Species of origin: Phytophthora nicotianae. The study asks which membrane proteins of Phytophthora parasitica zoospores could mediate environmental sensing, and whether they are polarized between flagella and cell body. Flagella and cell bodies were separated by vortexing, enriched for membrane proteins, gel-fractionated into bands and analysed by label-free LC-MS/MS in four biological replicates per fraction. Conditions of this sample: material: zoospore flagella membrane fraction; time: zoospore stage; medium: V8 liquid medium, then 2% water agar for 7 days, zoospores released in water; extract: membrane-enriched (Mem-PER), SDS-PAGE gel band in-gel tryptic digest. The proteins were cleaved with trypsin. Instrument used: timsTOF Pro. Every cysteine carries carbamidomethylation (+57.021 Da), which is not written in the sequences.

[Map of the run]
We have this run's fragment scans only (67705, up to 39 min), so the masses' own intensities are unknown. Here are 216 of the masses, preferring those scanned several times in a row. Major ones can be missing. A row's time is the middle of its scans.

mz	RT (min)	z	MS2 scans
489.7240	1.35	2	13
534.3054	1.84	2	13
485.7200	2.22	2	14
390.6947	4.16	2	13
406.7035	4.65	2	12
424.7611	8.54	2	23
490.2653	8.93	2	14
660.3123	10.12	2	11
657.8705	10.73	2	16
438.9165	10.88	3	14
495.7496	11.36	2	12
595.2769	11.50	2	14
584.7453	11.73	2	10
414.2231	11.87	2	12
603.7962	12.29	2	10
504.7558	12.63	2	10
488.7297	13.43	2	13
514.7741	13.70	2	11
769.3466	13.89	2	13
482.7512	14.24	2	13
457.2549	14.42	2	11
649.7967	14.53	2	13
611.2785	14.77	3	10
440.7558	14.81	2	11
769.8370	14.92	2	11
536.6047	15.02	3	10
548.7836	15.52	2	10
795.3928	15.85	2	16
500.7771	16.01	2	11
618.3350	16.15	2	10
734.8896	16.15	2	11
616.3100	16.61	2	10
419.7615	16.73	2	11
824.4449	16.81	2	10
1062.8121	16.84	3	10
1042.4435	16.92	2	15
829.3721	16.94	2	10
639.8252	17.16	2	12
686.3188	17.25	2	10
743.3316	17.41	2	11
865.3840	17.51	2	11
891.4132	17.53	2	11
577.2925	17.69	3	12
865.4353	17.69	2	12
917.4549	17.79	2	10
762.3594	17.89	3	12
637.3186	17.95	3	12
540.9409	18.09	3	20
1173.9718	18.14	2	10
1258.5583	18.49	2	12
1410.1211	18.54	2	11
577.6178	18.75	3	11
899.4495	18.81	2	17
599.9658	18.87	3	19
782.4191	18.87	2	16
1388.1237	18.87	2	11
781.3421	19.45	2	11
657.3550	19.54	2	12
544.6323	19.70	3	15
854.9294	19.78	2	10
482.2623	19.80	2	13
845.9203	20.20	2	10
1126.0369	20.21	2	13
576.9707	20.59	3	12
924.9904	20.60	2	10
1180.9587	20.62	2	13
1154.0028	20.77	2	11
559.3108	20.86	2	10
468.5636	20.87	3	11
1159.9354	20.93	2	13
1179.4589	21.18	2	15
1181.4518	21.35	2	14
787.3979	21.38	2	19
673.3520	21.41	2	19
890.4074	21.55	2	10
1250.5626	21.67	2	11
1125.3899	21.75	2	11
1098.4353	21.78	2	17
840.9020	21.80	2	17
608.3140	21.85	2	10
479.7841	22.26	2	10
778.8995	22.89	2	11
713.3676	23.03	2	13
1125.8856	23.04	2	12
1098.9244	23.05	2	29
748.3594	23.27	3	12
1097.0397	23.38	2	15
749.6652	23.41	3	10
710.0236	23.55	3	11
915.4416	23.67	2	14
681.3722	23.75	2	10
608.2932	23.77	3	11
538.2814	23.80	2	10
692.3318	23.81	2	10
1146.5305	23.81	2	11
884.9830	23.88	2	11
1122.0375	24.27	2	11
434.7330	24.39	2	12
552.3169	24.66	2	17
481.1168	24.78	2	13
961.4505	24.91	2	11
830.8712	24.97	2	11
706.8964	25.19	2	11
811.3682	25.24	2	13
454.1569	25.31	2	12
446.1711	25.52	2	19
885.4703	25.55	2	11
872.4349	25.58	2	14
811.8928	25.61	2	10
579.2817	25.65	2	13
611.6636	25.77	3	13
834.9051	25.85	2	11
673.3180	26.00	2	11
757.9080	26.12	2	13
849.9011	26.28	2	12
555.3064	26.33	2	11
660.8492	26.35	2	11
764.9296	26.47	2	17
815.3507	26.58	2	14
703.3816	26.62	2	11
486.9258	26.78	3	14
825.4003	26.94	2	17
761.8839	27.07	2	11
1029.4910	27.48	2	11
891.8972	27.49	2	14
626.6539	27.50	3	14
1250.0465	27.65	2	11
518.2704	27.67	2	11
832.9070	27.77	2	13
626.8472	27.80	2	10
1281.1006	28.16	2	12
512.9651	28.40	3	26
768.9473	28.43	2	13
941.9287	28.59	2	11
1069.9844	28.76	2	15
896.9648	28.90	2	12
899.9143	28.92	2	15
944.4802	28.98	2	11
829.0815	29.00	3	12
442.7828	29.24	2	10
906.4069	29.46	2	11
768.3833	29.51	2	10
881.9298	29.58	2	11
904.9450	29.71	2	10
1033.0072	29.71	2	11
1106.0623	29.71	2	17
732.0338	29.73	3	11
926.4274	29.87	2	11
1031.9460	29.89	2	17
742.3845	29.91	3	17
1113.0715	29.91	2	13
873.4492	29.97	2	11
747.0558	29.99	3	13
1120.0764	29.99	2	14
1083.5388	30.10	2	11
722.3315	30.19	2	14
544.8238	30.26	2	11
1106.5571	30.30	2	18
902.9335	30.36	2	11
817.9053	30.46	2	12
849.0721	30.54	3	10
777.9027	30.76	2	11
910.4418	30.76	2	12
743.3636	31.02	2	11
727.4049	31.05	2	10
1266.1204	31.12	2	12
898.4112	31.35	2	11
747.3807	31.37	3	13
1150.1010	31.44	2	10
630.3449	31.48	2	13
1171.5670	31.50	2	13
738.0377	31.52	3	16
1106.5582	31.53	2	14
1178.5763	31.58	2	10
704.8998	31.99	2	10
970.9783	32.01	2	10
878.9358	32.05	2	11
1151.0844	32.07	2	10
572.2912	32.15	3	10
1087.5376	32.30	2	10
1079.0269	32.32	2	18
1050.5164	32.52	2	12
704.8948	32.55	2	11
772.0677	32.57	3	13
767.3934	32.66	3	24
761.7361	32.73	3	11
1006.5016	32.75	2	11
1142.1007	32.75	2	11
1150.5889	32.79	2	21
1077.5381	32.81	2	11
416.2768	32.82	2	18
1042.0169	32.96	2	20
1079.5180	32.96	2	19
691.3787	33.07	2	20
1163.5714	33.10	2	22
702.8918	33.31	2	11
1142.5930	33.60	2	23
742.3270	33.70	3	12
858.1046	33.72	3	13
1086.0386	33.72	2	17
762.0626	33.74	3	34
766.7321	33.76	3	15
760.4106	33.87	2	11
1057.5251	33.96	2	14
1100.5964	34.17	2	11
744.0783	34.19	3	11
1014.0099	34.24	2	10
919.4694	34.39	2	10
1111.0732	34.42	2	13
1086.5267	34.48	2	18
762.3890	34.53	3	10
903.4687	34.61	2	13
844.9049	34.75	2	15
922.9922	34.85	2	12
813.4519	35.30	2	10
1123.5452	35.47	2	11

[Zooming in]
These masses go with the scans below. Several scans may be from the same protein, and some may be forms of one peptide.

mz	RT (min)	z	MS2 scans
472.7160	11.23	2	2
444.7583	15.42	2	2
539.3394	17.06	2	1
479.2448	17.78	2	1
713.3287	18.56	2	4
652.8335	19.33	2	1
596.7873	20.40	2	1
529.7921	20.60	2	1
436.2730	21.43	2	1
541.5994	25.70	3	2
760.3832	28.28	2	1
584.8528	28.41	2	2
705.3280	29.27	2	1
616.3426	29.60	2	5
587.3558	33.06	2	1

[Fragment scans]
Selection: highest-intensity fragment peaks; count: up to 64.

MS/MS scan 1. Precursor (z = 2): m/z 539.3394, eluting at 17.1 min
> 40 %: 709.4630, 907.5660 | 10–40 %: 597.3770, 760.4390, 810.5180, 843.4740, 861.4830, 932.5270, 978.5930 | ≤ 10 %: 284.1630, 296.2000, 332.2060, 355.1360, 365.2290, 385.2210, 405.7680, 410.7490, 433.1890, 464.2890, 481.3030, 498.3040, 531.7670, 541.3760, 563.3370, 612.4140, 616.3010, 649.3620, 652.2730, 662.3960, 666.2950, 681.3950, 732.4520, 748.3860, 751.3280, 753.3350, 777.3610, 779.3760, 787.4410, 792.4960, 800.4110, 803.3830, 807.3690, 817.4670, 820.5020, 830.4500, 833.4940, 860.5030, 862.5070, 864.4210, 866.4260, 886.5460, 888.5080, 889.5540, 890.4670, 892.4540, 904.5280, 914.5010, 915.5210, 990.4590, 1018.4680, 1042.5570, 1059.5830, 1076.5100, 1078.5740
Annotation: 541.3760 [y5], 612.4140 [y6 +A], 709.4630 [y7 +P], 810.5180 [y8 +T], 405.7680 [y8^2], 907.5660 [y9 +P], 978.5930 [y10 +A], 792.4960 [y8-H2O], 889.5540 [y9-H2O], 296.2000 [int(PVV)], 464.2890 [int(PAPVV)]
Top hit: VAPTPAPVVVK
Probability correct: 99%
Protein: Uncharacterized protein (AM587_10013608, A0A0W8CD44)

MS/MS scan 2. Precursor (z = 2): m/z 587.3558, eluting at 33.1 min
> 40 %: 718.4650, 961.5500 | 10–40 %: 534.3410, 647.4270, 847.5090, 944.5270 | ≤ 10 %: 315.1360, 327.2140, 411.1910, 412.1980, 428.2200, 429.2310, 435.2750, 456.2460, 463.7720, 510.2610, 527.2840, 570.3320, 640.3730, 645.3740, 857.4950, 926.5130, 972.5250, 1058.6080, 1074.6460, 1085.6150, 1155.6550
Annotation: 435.2750 [y3 +LFR], 534.3410 [y4 +V], 647.4270 [y5 +I], 718.4650 [y6 +A], 847.5090 [y7 +E], 961.5500 [y8 +N], 1074.6460 [y9 +I], 456.2460 [b4], 527.2840 [b5 +A], 640.3730 [b6 +I], 944.5270 [y8-NH3], 510.2610 [b5-NH3]
Top hit: VINEAIVLFR
Probability correct: 99%
Protein: Serine/threonine-protein phosphatase (AM587_10013360, A0A0W8DKA6)

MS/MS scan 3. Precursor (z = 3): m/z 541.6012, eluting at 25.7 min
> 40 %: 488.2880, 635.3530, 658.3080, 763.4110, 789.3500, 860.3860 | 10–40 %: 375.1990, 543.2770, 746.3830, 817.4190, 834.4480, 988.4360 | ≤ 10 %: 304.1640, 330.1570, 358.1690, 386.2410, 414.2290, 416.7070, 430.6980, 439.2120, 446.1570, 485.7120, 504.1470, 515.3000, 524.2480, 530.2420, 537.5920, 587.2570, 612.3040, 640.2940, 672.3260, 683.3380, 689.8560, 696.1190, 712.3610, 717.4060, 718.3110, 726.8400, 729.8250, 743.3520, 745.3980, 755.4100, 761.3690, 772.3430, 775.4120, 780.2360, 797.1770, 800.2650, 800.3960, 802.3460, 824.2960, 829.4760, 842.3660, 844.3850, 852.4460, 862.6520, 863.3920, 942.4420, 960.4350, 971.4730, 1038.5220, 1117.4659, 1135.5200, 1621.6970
Annotation: 304.1640 [y2 +ER], 375.1990 [y3 +A], 488.2880 [y4 +L], 635.3530 [y5 +F], 763.4110 [y6 +Q], 834.4480 [y7 +A], 414.2290 [b4], 543.2770 [b5 +E], 658.3080 [b6 +D], 789.3500 [b7 +M], 860.3860 [b8 +A], 430.6980 [b8^2], 988.4360 [b9 +Q], 1135.5200 [b10 +F], 358.1690 [y3-NH3], 745.3980 [y6-H2O], 746.3830 [y6-NH3], 817.4190 [y7-NH3], 640.2940 [b6-H2O], 842.3660 [b8-H2O], 485.7120 [b9-H2O^2], 386.2410 [a4]
Top hit: AKAE(+14.02)EDMAQFLAER
Probability correct: 45%
Close rivals: AK(+14.02)AEEDMAQFLAER (30%); AKAEE(+14.02)DMAQFLAER (15%)
Protein: Clathrin light chain (AM587_10017172, W2IVN8)

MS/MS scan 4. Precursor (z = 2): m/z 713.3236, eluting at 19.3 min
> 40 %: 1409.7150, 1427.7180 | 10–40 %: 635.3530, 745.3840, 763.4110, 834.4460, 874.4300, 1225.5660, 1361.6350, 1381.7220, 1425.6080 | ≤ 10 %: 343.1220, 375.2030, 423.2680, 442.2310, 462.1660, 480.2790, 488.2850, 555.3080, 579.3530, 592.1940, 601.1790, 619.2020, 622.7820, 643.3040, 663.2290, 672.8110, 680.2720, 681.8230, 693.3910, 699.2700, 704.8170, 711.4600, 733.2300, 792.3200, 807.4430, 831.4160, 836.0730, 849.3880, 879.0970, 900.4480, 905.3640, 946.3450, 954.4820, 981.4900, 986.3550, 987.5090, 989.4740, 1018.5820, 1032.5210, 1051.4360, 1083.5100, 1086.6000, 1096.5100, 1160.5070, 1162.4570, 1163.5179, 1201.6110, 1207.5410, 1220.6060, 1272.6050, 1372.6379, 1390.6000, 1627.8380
Annotation: 375.2030 [y3 +AER], 488.2850 [y4 +L], 635.3530 [y5 +F], 763.4110 [y6 +Q], 834.4460 [y7 +A], 981.4900 [y8 +M(+15.99)], 1096.5100 [y9 +D], 1225.5660 [y10 +E], 592.1940 [b5], 663.2290 [b6 +A], 1051.4360 [b9 +QFL], 1032.5210 [y9-CH4SO], 1207.5410 [y10-H2O], 704.8170 [precursor-NH3^2], 462.1660 [int(DM(+15.99)AQ)]
Top hit: AEEDM(+15.99)AQFLAER
Probability correct: 99%
Protein: Clathrin light chain (AM587_10017172, W2IVN8)

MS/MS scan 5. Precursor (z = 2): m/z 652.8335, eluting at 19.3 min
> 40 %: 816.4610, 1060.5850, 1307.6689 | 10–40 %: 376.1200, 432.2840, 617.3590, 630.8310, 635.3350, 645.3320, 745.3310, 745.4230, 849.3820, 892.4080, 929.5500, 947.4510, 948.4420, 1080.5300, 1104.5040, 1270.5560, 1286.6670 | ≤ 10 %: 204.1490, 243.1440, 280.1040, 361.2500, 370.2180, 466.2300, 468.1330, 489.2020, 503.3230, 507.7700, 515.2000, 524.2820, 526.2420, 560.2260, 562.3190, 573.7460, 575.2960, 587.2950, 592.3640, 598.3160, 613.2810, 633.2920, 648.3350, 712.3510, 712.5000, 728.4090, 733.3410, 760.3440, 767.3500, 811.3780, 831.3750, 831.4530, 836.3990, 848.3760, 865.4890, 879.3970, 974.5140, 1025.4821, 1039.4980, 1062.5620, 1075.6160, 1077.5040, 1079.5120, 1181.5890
Annotation: 361.2500 [y3 +LTK], 432.2840 [y4 +A], 503.3230 [y5 +A], 617.3590 [y6 +N], 745.4230 [y7 +Q], 816.4610 [y8 +A], 929.5500 [y9 +I], 1060.5850 [y10 +M], 376.1200 [b3 +DEM], 489.2020 [b4 +I], 1039.4980 [b10-H2O]
Top hit: DEMIAQNAALTK
Probability correct: 99%
Protein: Uncharacterized protein (AM587_10013608, A0A0W8CD44)

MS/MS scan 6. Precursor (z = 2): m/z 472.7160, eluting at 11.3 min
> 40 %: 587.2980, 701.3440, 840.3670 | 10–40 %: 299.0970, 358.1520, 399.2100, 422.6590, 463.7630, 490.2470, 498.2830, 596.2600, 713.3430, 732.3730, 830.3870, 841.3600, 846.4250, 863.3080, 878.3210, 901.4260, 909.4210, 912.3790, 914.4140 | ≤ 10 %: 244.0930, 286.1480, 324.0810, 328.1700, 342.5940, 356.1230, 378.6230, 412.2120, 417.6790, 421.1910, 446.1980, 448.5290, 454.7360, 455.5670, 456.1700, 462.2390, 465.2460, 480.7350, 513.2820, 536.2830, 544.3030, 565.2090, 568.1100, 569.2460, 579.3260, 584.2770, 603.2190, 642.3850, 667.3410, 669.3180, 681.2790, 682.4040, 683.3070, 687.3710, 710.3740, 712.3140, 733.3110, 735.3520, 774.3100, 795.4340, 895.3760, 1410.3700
Annotation: 490.2470 [y3 +WER], 587.2980 [y4 +P], 701.3440 [y5 +N], 830.3870 [y6 +E], 244.0930 [b2 +NE]
Top hit: NENPWER
Probability correct: 95%
Protein: Clathrin light chain (AM587_10017172, W2IVN8)

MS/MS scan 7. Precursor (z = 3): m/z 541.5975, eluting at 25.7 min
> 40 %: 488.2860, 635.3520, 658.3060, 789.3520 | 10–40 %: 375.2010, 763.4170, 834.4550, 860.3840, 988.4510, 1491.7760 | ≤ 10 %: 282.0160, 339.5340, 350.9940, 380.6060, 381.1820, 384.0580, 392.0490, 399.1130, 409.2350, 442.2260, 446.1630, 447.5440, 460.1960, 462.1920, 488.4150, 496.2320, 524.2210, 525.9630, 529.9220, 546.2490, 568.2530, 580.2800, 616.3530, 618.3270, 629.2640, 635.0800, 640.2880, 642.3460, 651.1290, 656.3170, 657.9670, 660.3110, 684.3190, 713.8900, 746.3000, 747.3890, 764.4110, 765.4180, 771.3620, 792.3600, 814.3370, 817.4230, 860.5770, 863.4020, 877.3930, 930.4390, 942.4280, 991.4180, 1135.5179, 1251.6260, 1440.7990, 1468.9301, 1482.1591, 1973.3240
Annotation: 375.2010 [y3 +AER], 488.2860 [y4 +L], 635.3520 [y5 +F], 763.4170 [y6 +Q], 834.4550 [y7 +A], 658.3060 [b6], 789.3520 [b7 +M], 860.3840 [b8 +A], 988.4510 [b9 +Q], 1135.5179 [b10 +F], 568.2530 [b10^2], 660.3110 [b12^2 +LA], 618.3270 [y5-NH3], 817.4230 [y7-NH3], 640.2880 [b6-H2O]
Top hit: AKAEE(+14.02)DMAQFLAER
Probability correct: 30%
Close rivals: AKAE(+14.02)EDMAQFLAER (25%); AKAEED(+14.02)MAQFLAER (15%); AK(+14.02)AEEDMAQFLAER (15%)
Protein: Clathrin light chain (AM587_10017172, W2IVN8)

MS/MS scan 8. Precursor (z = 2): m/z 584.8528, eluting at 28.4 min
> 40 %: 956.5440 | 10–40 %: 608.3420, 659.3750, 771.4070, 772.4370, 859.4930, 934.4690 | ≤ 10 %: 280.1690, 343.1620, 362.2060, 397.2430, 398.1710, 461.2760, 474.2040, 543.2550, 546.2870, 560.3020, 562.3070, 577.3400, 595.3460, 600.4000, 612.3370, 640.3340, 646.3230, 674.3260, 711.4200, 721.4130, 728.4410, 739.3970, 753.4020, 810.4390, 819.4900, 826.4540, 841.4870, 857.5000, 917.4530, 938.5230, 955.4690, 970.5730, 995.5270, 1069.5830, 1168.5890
Annotation: 560.3020 [y5], 659.3750 [y6 +V], 859.4930 [y8 +SI], 956.5440 [y9 +P], 397.2430 [b4], 841.4870 [y8-H2O], 938.5230 [y9-H2O], 343.1620 [int(VNE)], 640.3340 [int(PSIVNE)]
Top hit: VLPSIVNEVAK
Probability correct: 99%
Protein: Prohibitin (AM587_10004527, W2MQQ6)
Probable second peptide in the scan: SFYYFVTNK/2 at m/z 584.79, with 362.2060 [y3], 398.1710 [b3], 461.2760 [y4], 608.3420 [y5], 771.4070 [y6], 934.4690 [y7]

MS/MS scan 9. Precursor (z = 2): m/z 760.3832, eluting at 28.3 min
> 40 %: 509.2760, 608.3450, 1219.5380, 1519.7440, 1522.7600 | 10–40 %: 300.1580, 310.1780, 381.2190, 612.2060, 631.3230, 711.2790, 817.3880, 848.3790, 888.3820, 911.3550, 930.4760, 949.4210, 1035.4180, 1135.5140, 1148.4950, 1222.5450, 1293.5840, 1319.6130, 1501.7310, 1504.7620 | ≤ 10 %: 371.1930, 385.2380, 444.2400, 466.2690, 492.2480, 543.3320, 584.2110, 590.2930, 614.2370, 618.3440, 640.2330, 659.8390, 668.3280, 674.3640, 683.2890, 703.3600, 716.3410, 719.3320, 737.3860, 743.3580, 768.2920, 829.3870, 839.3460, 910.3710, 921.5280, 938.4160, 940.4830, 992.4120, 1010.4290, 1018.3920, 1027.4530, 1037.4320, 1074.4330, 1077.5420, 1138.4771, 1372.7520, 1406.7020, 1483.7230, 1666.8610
Annotation: 716.3410 [y5], 817.3880 [y6 +T], 930.4760 [y7 +L], 1077.5420 [y8 +F], 590.2930 [b5]
Top hit: LSNQFLTYTNYR
Probability correct: 85%
Close rivals: anything else (15%)
Protein: Protein-lysine N-methyltransferase (L914_20177, W2M7W0)

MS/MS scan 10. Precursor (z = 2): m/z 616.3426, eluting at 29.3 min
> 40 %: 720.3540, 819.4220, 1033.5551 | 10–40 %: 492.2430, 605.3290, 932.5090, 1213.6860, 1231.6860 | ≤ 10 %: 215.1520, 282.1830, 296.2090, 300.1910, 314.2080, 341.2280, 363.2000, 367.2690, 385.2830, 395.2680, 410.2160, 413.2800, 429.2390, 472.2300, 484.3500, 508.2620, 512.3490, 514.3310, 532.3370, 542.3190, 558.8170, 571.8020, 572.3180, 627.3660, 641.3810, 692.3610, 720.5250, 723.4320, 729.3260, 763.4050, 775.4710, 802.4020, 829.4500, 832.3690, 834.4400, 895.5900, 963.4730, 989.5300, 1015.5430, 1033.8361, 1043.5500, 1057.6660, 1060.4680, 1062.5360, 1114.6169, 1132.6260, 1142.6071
Annotation: 363.2000 [y3 +TSR], 492.2430 [y4 +E], 605.3290 [y5 +L], 720.3540 [y6 +D], 819.4220 [y7 +V], 410.2160 [y7^2], 932.5090 [y8 +L], 1033.5551 [y9 +T], 1132.6260 [y10 +V], 300.1910 [b3 +VVT], 413.2800 [b4 +L], 512.3490 [b5 +V], 802.4020 [y7-NH3], 1015.5430 [y9-H2O], 1114.6169 [y10-H2O], 282.1830 [b3-H2O], 395.2680 [b4-H2O], 385.2830 [a4], 484.3500 [a5], 1231.6860 [precursor], 314.2080 [int(VTL)], 429.2390 [int(TLVD)]
Top hit: VVTLVDLETSR
Probability correct: 90%
Protein: Clathrin light chain (AM587_10017172, W2IVN8)

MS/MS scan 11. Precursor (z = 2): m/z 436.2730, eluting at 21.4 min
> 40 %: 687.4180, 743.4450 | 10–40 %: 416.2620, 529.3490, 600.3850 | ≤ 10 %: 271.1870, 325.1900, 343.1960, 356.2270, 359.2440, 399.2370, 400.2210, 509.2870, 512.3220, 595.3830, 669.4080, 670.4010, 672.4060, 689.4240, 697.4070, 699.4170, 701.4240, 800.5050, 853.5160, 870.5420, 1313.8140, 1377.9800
Annotation: 359.2440 [y3 +ALR], 416.2620 [y4 +G], 529.3490 [y5 +I], 600.3850 [y6 +A], 687.4180 [y7 +S], 800.5050 [y8 +L], 343.1960 [b4], 399.2370 [y4-NH3], 512.3220 [y5-NH3], 669.4080 [y7-H2O], 670.4010 [y7-NH3], 325.1900 [b4-H2O]
Top hit: ALSAIGALR
Probability correct: 99%
Protein: Serine/threonine-protein phosphatase (AM587_10013360, A0A0W8DKA6)

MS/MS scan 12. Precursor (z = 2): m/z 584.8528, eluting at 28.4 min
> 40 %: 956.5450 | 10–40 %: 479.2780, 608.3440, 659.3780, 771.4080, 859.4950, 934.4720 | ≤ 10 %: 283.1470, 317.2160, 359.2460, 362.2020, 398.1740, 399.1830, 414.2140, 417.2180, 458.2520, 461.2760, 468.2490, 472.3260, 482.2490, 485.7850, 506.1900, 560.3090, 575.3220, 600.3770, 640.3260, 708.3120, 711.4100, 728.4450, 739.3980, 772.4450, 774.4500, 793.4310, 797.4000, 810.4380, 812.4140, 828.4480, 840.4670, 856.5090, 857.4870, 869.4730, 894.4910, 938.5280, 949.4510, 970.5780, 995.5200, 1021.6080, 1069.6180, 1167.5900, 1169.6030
Same precursor as scan 8 and at about the same time. Shared peaks include that scan's y5, y6, y8 and y9.
Annotation: 317.2160 [y3 +VAK], 560.3090 [y5 +NE], 659.3780 [y6 +V], 772.4450 [y7 +I], 859.4950 [y8 +S], 956.5450 [y9 +P], 1069.6180 [y10 +L], 938.5280 [y9-H2O]
Top hit: VLPSIVNEVAK
Probability correct: 99%
Protein: Prohibitin (AM587_10004527, W2MQQ6)
Probable second peptide in the scan: SFYYFVTNK/2 at m/z 584.79, with 362.2020 [y3], 398.1740 [b3], 461.2760 [y4], 608.3440 [y5], 771.4080 [y6], 934.4720 [y7]

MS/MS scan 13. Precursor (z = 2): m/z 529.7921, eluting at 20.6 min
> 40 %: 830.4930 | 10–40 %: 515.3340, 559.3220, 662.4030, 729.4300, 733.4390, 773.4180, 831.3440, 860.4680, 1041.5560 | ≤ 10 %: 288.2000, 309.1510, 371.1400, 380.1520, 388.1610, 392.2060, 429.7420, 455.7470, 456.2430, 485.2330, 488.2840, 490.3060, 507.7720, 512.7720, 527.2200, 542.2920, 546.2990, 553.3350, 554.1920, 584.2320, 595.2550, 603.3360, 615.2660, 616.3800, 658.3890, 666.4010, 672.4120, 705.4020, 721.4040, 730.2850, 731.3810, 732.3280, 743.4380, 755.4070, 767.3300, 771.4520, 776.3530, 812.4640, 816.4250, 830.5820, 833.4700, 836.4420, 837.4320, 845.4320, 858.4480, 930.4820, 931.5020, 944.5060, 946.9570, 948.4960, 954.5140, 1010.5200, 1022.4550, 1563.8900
Annotation: 515.3340 [y4], 662.4030 [y5 +F], 733.4390 [y6 +A], 830.4930 [y7 +P]
Top hit: NNPAFVQLR
Probability correct: 95%
Protein: Prohibitin (AM587_10004527, W2MQQ6)

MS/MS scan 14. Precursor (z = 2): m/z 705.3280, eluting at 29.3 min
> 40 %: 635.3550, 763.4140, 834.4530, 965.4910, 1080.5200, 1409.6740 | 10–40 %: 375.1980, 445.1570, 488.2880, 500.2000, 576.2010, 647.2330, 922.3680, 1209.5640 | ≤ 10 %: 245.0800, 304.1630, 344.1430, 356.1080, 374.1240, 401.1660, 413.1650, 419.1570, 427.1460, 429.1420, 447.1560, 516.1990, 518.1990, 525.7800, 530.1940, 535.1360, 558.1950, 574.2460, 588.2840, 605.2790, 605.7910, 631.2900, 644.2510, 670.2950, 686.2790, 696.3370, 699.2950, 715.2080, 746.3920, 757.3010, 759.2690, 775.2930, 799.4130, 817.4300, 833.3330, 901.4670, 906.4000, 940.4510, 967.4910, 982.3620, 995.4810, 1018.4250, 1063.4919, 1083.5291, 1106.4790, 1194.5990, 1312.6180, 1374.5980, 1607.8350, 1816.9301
Relative to scan 4, the neutral mass is about 15.99 Da lighter. Shared peaks include scan 4's y3, y4, y5, y6 and y7. Shifted by that mass: scan 4's b5 to 576.2010, b6 to 647.2330, y8 to 965.4910, y9 to 1080.5200, y10 to 1209.5640.
Annotation: 304.1630 [y2 +ER], 375.1980 [y3 +A], 488.2880 [y4 +L], 635.3550 [y5 +F], 763.4140 [y6 +Q], 834.4530 [y7 +A], 965.4910 [y8 +M], 1080.5200 [y9 +D], 1209.5640 [y10 +E], 605.2790 [y10^2], 445.1570 [b4], 576.2010 [b5 +M], 647.2330 [b6 +A], 775.2930 [b7 +Q], 922.3680 [b8 +F], 1106.4790 [b10 +LA], 746.3920 [y6-NH3], 817.4300 [y7-NH3], 1063.4919 [y9-NH3], 427.1460 [b4-H2O], 558.1950 [b5-H2O], 1018.4250 [b9-NH3], 245.0800 [int(ED)], 356.1080 [int(EED-H2O)], 374.1240 [int(EED)], 447.1560 [int(EDMA)]
Top hit: AEEDMAQFLAER
Probability correct: 99%
Protein: Clathrin light chain (AM587_10017172, W2IVN8)

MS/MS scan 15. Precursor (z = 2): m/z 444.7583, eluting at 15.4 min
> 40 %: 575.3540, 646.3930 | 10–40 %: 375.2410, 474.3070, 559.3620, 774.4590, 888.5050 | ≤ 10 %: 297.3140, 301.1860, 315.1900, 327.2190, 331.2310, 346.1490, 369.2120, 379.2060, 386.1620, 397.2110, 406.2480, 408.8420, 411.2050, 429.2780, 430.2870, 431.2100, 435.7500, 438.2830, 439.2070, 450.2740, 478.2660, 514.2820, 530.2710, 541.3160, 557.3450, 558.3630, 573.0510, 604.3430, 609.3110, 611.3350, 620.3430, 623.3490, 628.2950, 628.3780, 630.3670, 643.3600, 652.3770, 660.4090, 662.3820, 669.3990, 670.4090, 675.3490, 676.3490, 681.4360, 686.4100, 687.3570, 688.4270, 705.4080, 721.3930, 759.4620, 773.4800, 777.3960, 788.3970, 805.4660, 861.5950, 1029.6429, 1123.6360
Annotation: 375.2410 [y3 +ISR], 474.3070 [y4 +V], 575.3540 [y5 +T], 646.3930 [y6 +A], 759.4620 [y7 +I], 514.2820 [b5], 557.3450 [y5-H2O], 628.3780 [y6-H2O], 315.1900 [y6-NH3^2], 397.2110 [b4-H2O], 435.7500 [precursor-H2O^2]
Top hit: EIATVISR
Probability correct: 80%
Close rivals: anything else (20%)
Protein: Prohibitin (AM587_10004527, W2MQQ6), if the peptide is right

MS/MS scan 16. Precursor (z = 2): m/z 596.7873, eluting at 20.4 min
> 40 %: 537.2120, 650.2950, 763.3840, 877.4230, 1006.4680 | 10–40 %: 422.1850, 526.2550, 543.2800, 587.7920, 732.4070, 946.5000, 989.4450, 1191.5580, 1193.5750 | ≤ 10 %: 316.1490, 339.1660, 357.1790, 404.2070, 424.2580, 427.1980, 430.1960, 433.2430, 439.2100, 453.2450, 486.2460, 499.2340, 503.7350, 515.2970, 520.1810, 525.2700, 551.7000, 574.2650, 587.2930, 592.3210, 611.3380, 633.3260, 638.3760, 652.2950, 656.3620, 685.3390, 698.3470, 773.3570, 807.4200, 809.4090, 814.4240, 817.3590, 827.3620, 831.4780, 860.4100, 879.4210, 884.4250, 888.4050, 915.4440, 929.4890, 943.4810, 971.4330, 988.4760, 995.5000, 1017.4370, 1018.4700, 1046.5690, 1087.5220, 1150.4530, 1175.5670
Annotation: 422.1850 [y3 +SCR], 537.2120 [y4 +D], 650.2950 [y5 +I], 763.3840 [y6 +L], 877.4230 [y7 +N], 439.2100 [y7^2], 1006.4680 [y8 +E], 503.7350 [y8^2], 316.1490 [b3 +SVE], 430.1960 [b4 +N], 543.2800 [b5 +L], 656.3620 [b6 +I], 1018.4700 [b9 +DSC], 520.1810 [y4-NH3], 860.4100 [y7-NH3], 989.4450 [y8-NH3], 1087.5220 [y9-H2O], 525.2700 [b5-H2O], 526.2550 [b5-NH3], 587.7920 [precursor-H2O^2], 339.1660 [int(ENL-H2O)], 357.1790 [int(ENL)]
Top hit: SVENLIDSCR
Probability correct: 99%
Protein: Serine/threonine-protein phosphatase (AM587_10013360, A0A0W8DKA6)

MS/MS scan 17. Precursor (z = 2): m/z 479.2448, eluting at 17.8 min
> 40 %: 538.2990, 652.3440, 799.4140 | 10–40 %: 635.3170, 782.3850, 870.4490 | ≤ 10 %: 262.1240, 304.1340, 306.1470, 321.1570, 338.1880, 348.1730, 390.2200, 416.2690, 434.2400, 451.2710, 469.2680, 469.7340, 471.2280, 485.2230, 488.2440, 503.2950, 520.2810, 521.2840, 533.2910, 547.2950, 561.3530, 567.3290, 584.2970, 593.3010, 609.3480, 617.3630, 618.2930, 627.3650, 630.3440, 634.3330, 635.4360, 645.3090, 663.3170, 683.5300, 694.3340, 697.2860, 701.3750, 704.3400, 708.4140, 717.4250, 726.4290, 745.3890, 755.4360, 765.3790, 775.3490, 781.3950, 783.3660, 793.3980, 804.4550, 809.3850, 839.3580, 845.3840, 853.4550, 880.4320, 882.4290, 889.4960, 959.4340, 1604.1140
Annotation: 338.1880 [y2 +YR], 451.2710 [y3 +L], 538.2990 [y4 +S], 652.3440 [y5 +N], 799.4140 [y6 +F], 870.4490 [y7 +A], 306.1470 [b3 +SAF], 783.3660 [b7], 321.1570 [y2-NH3], 434.2400 [y3-NH3], 520.2810 [y4-H2O], 634.3330 [y5-H2O], 635.3170 [y5-NH3], 781.3950 [y6-H2O], 782.3850 [y6-NH3]
Top hit: SAFNSLYR
Probability correct: 99%
Protein: Serine/threonine-protein phosphatase (AM587_10013360, A0A0W8DKA6)

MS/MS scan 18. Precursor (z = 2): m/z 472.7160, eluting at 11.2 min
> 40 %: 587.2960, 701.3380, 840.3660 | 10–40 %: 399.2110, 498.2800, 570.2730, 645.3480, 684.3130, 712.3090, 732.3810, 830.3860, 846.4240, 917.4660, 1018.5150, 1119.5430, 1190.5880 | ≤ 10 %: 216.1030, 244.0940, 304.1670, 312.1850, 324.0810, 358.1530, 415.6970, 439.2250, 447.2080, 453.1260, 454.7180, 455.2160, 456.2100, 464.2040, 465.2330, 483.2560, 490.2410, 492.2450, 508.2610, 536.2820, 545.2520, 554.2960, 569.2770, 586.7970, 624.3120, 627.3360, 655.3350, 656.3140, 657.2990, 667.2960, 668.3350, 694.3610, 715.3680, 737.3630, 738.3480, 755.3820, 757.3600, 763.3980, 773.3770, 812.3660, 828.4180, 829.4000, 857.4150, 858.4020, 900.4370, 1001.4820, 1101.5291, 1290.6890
The same precursor as scan 6 and at about the same time. Shared peaks include scan 6's b2, y3, y4, y5 and y6.
Annotation: 304.1670 [y2 +ER], 490.2410 [y3 +W], 587.2960 [y4 +P], 701.3380 [y5 +N], 830.3860 [y6 +E], 415.6970 [y6^2], 244.0940 [b2 +NE], 569.2770 [y4-H2O], 570.2730 [y4-NH3], 684.3130 [y5-NH3], 812.3660 [y6-H2O], 464.2040 [precursor-NH3^2]
Top hit: NENPWER
Probability correct: 98%
Protein: Clathrin light chain (AM587_10017172, W2IVN8)
Probable second peptide in the scan: QVATTANSFVSHR/3 at m/z 473.25, with 399.2110 [y3], 498.2800 [y4], 645.3480 [y5], 732.3810 [y6], 773.3770 [b8], 846.4240 [y7], 917.4660 [y8], 1018.5150 [y9]

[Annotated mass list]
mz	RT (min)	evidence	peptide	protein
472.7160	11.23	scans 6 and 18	NENPWER	Clathrin light chain (W2IVN8)
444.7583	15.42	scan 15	EIATVISR (uncertain)	Prohibitin (W2MQQ6), if the peptide is right
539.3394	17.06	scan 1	VAPTPAPVVVK	Uncharacterized protein (A0A0W8CD44)
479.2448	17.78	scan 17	SAFNSLYR	Serine/threonine-protein phosphatase (A0A0W8DKA6)
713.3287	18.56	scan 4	AEEDM(+15.99)AQFLAER	Clathrin light chain (W2IVN8)
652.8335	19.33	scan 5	DEMIAQNAALTK	Uncharacterized protein (A0A0W8CD44)
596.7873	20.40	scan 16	SVENLIDSCR	Serine/threonine-protein phosphatase (A0A0W8DKA6)
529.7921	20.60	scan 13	NNPAFVQLR	Prohibitin (W2MQQ6)
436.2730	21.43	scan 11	ALSAIGALR	Serine/threonine-protein phosphatase (A0A0W8DKA6)
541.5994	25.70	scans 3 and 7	AKAE(+14.02)EDMAQFLAER (site uncertain)	Clathrin light chain (W2IVN8)
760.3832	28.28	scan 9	LSNQFLTYTNYR	Protein-lysine N-methyltransferase (W2M7W0)
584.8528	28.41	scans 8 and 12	VLPSIVNEVAK	Prohibitin (W2MQQ6)
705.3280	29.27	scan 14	AEEDMAQFLAER	Clathrin light chain (W2IVN8)
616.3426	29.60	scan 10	VVTLVDLETSR	Clathrin light chain (W2IVN8)
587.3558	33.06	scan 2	VINEAIVLFR	Serine/threonine-protein phosphatase (A0A0W8DKA6)

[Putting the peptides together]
- Scans 1 and 5: 2 peptides of Uncharacterized protein (AM587_10013608, A0A0W8CD44). These scans cover residues 49-59 and 107-118 of its 127 residues.
- Scans 2, 11, 16 and 17: 4 peptides of Serine/threonine-protein phosphatase (AM587_10013360, A0A0W8DKA6). These scans cover residues 157-166, 179-188, 572-579 and 671-679 of its 772 residues.
- Scans 3, 4, 6, 7, 10, 14 and 18: 4 peptides of Clathrin light chain (AM587_10017172, W2IVN8). These scans cover residues 129-142 and 170-187 of its 249 residues.
- Scans 8, 12 and 13: 2 peptides of Prohibitin (AM587_10004527, W2MQQ6). These scans cover residues 136-146 and 248-256 of its 299 residues. Scan 15 may belong here too.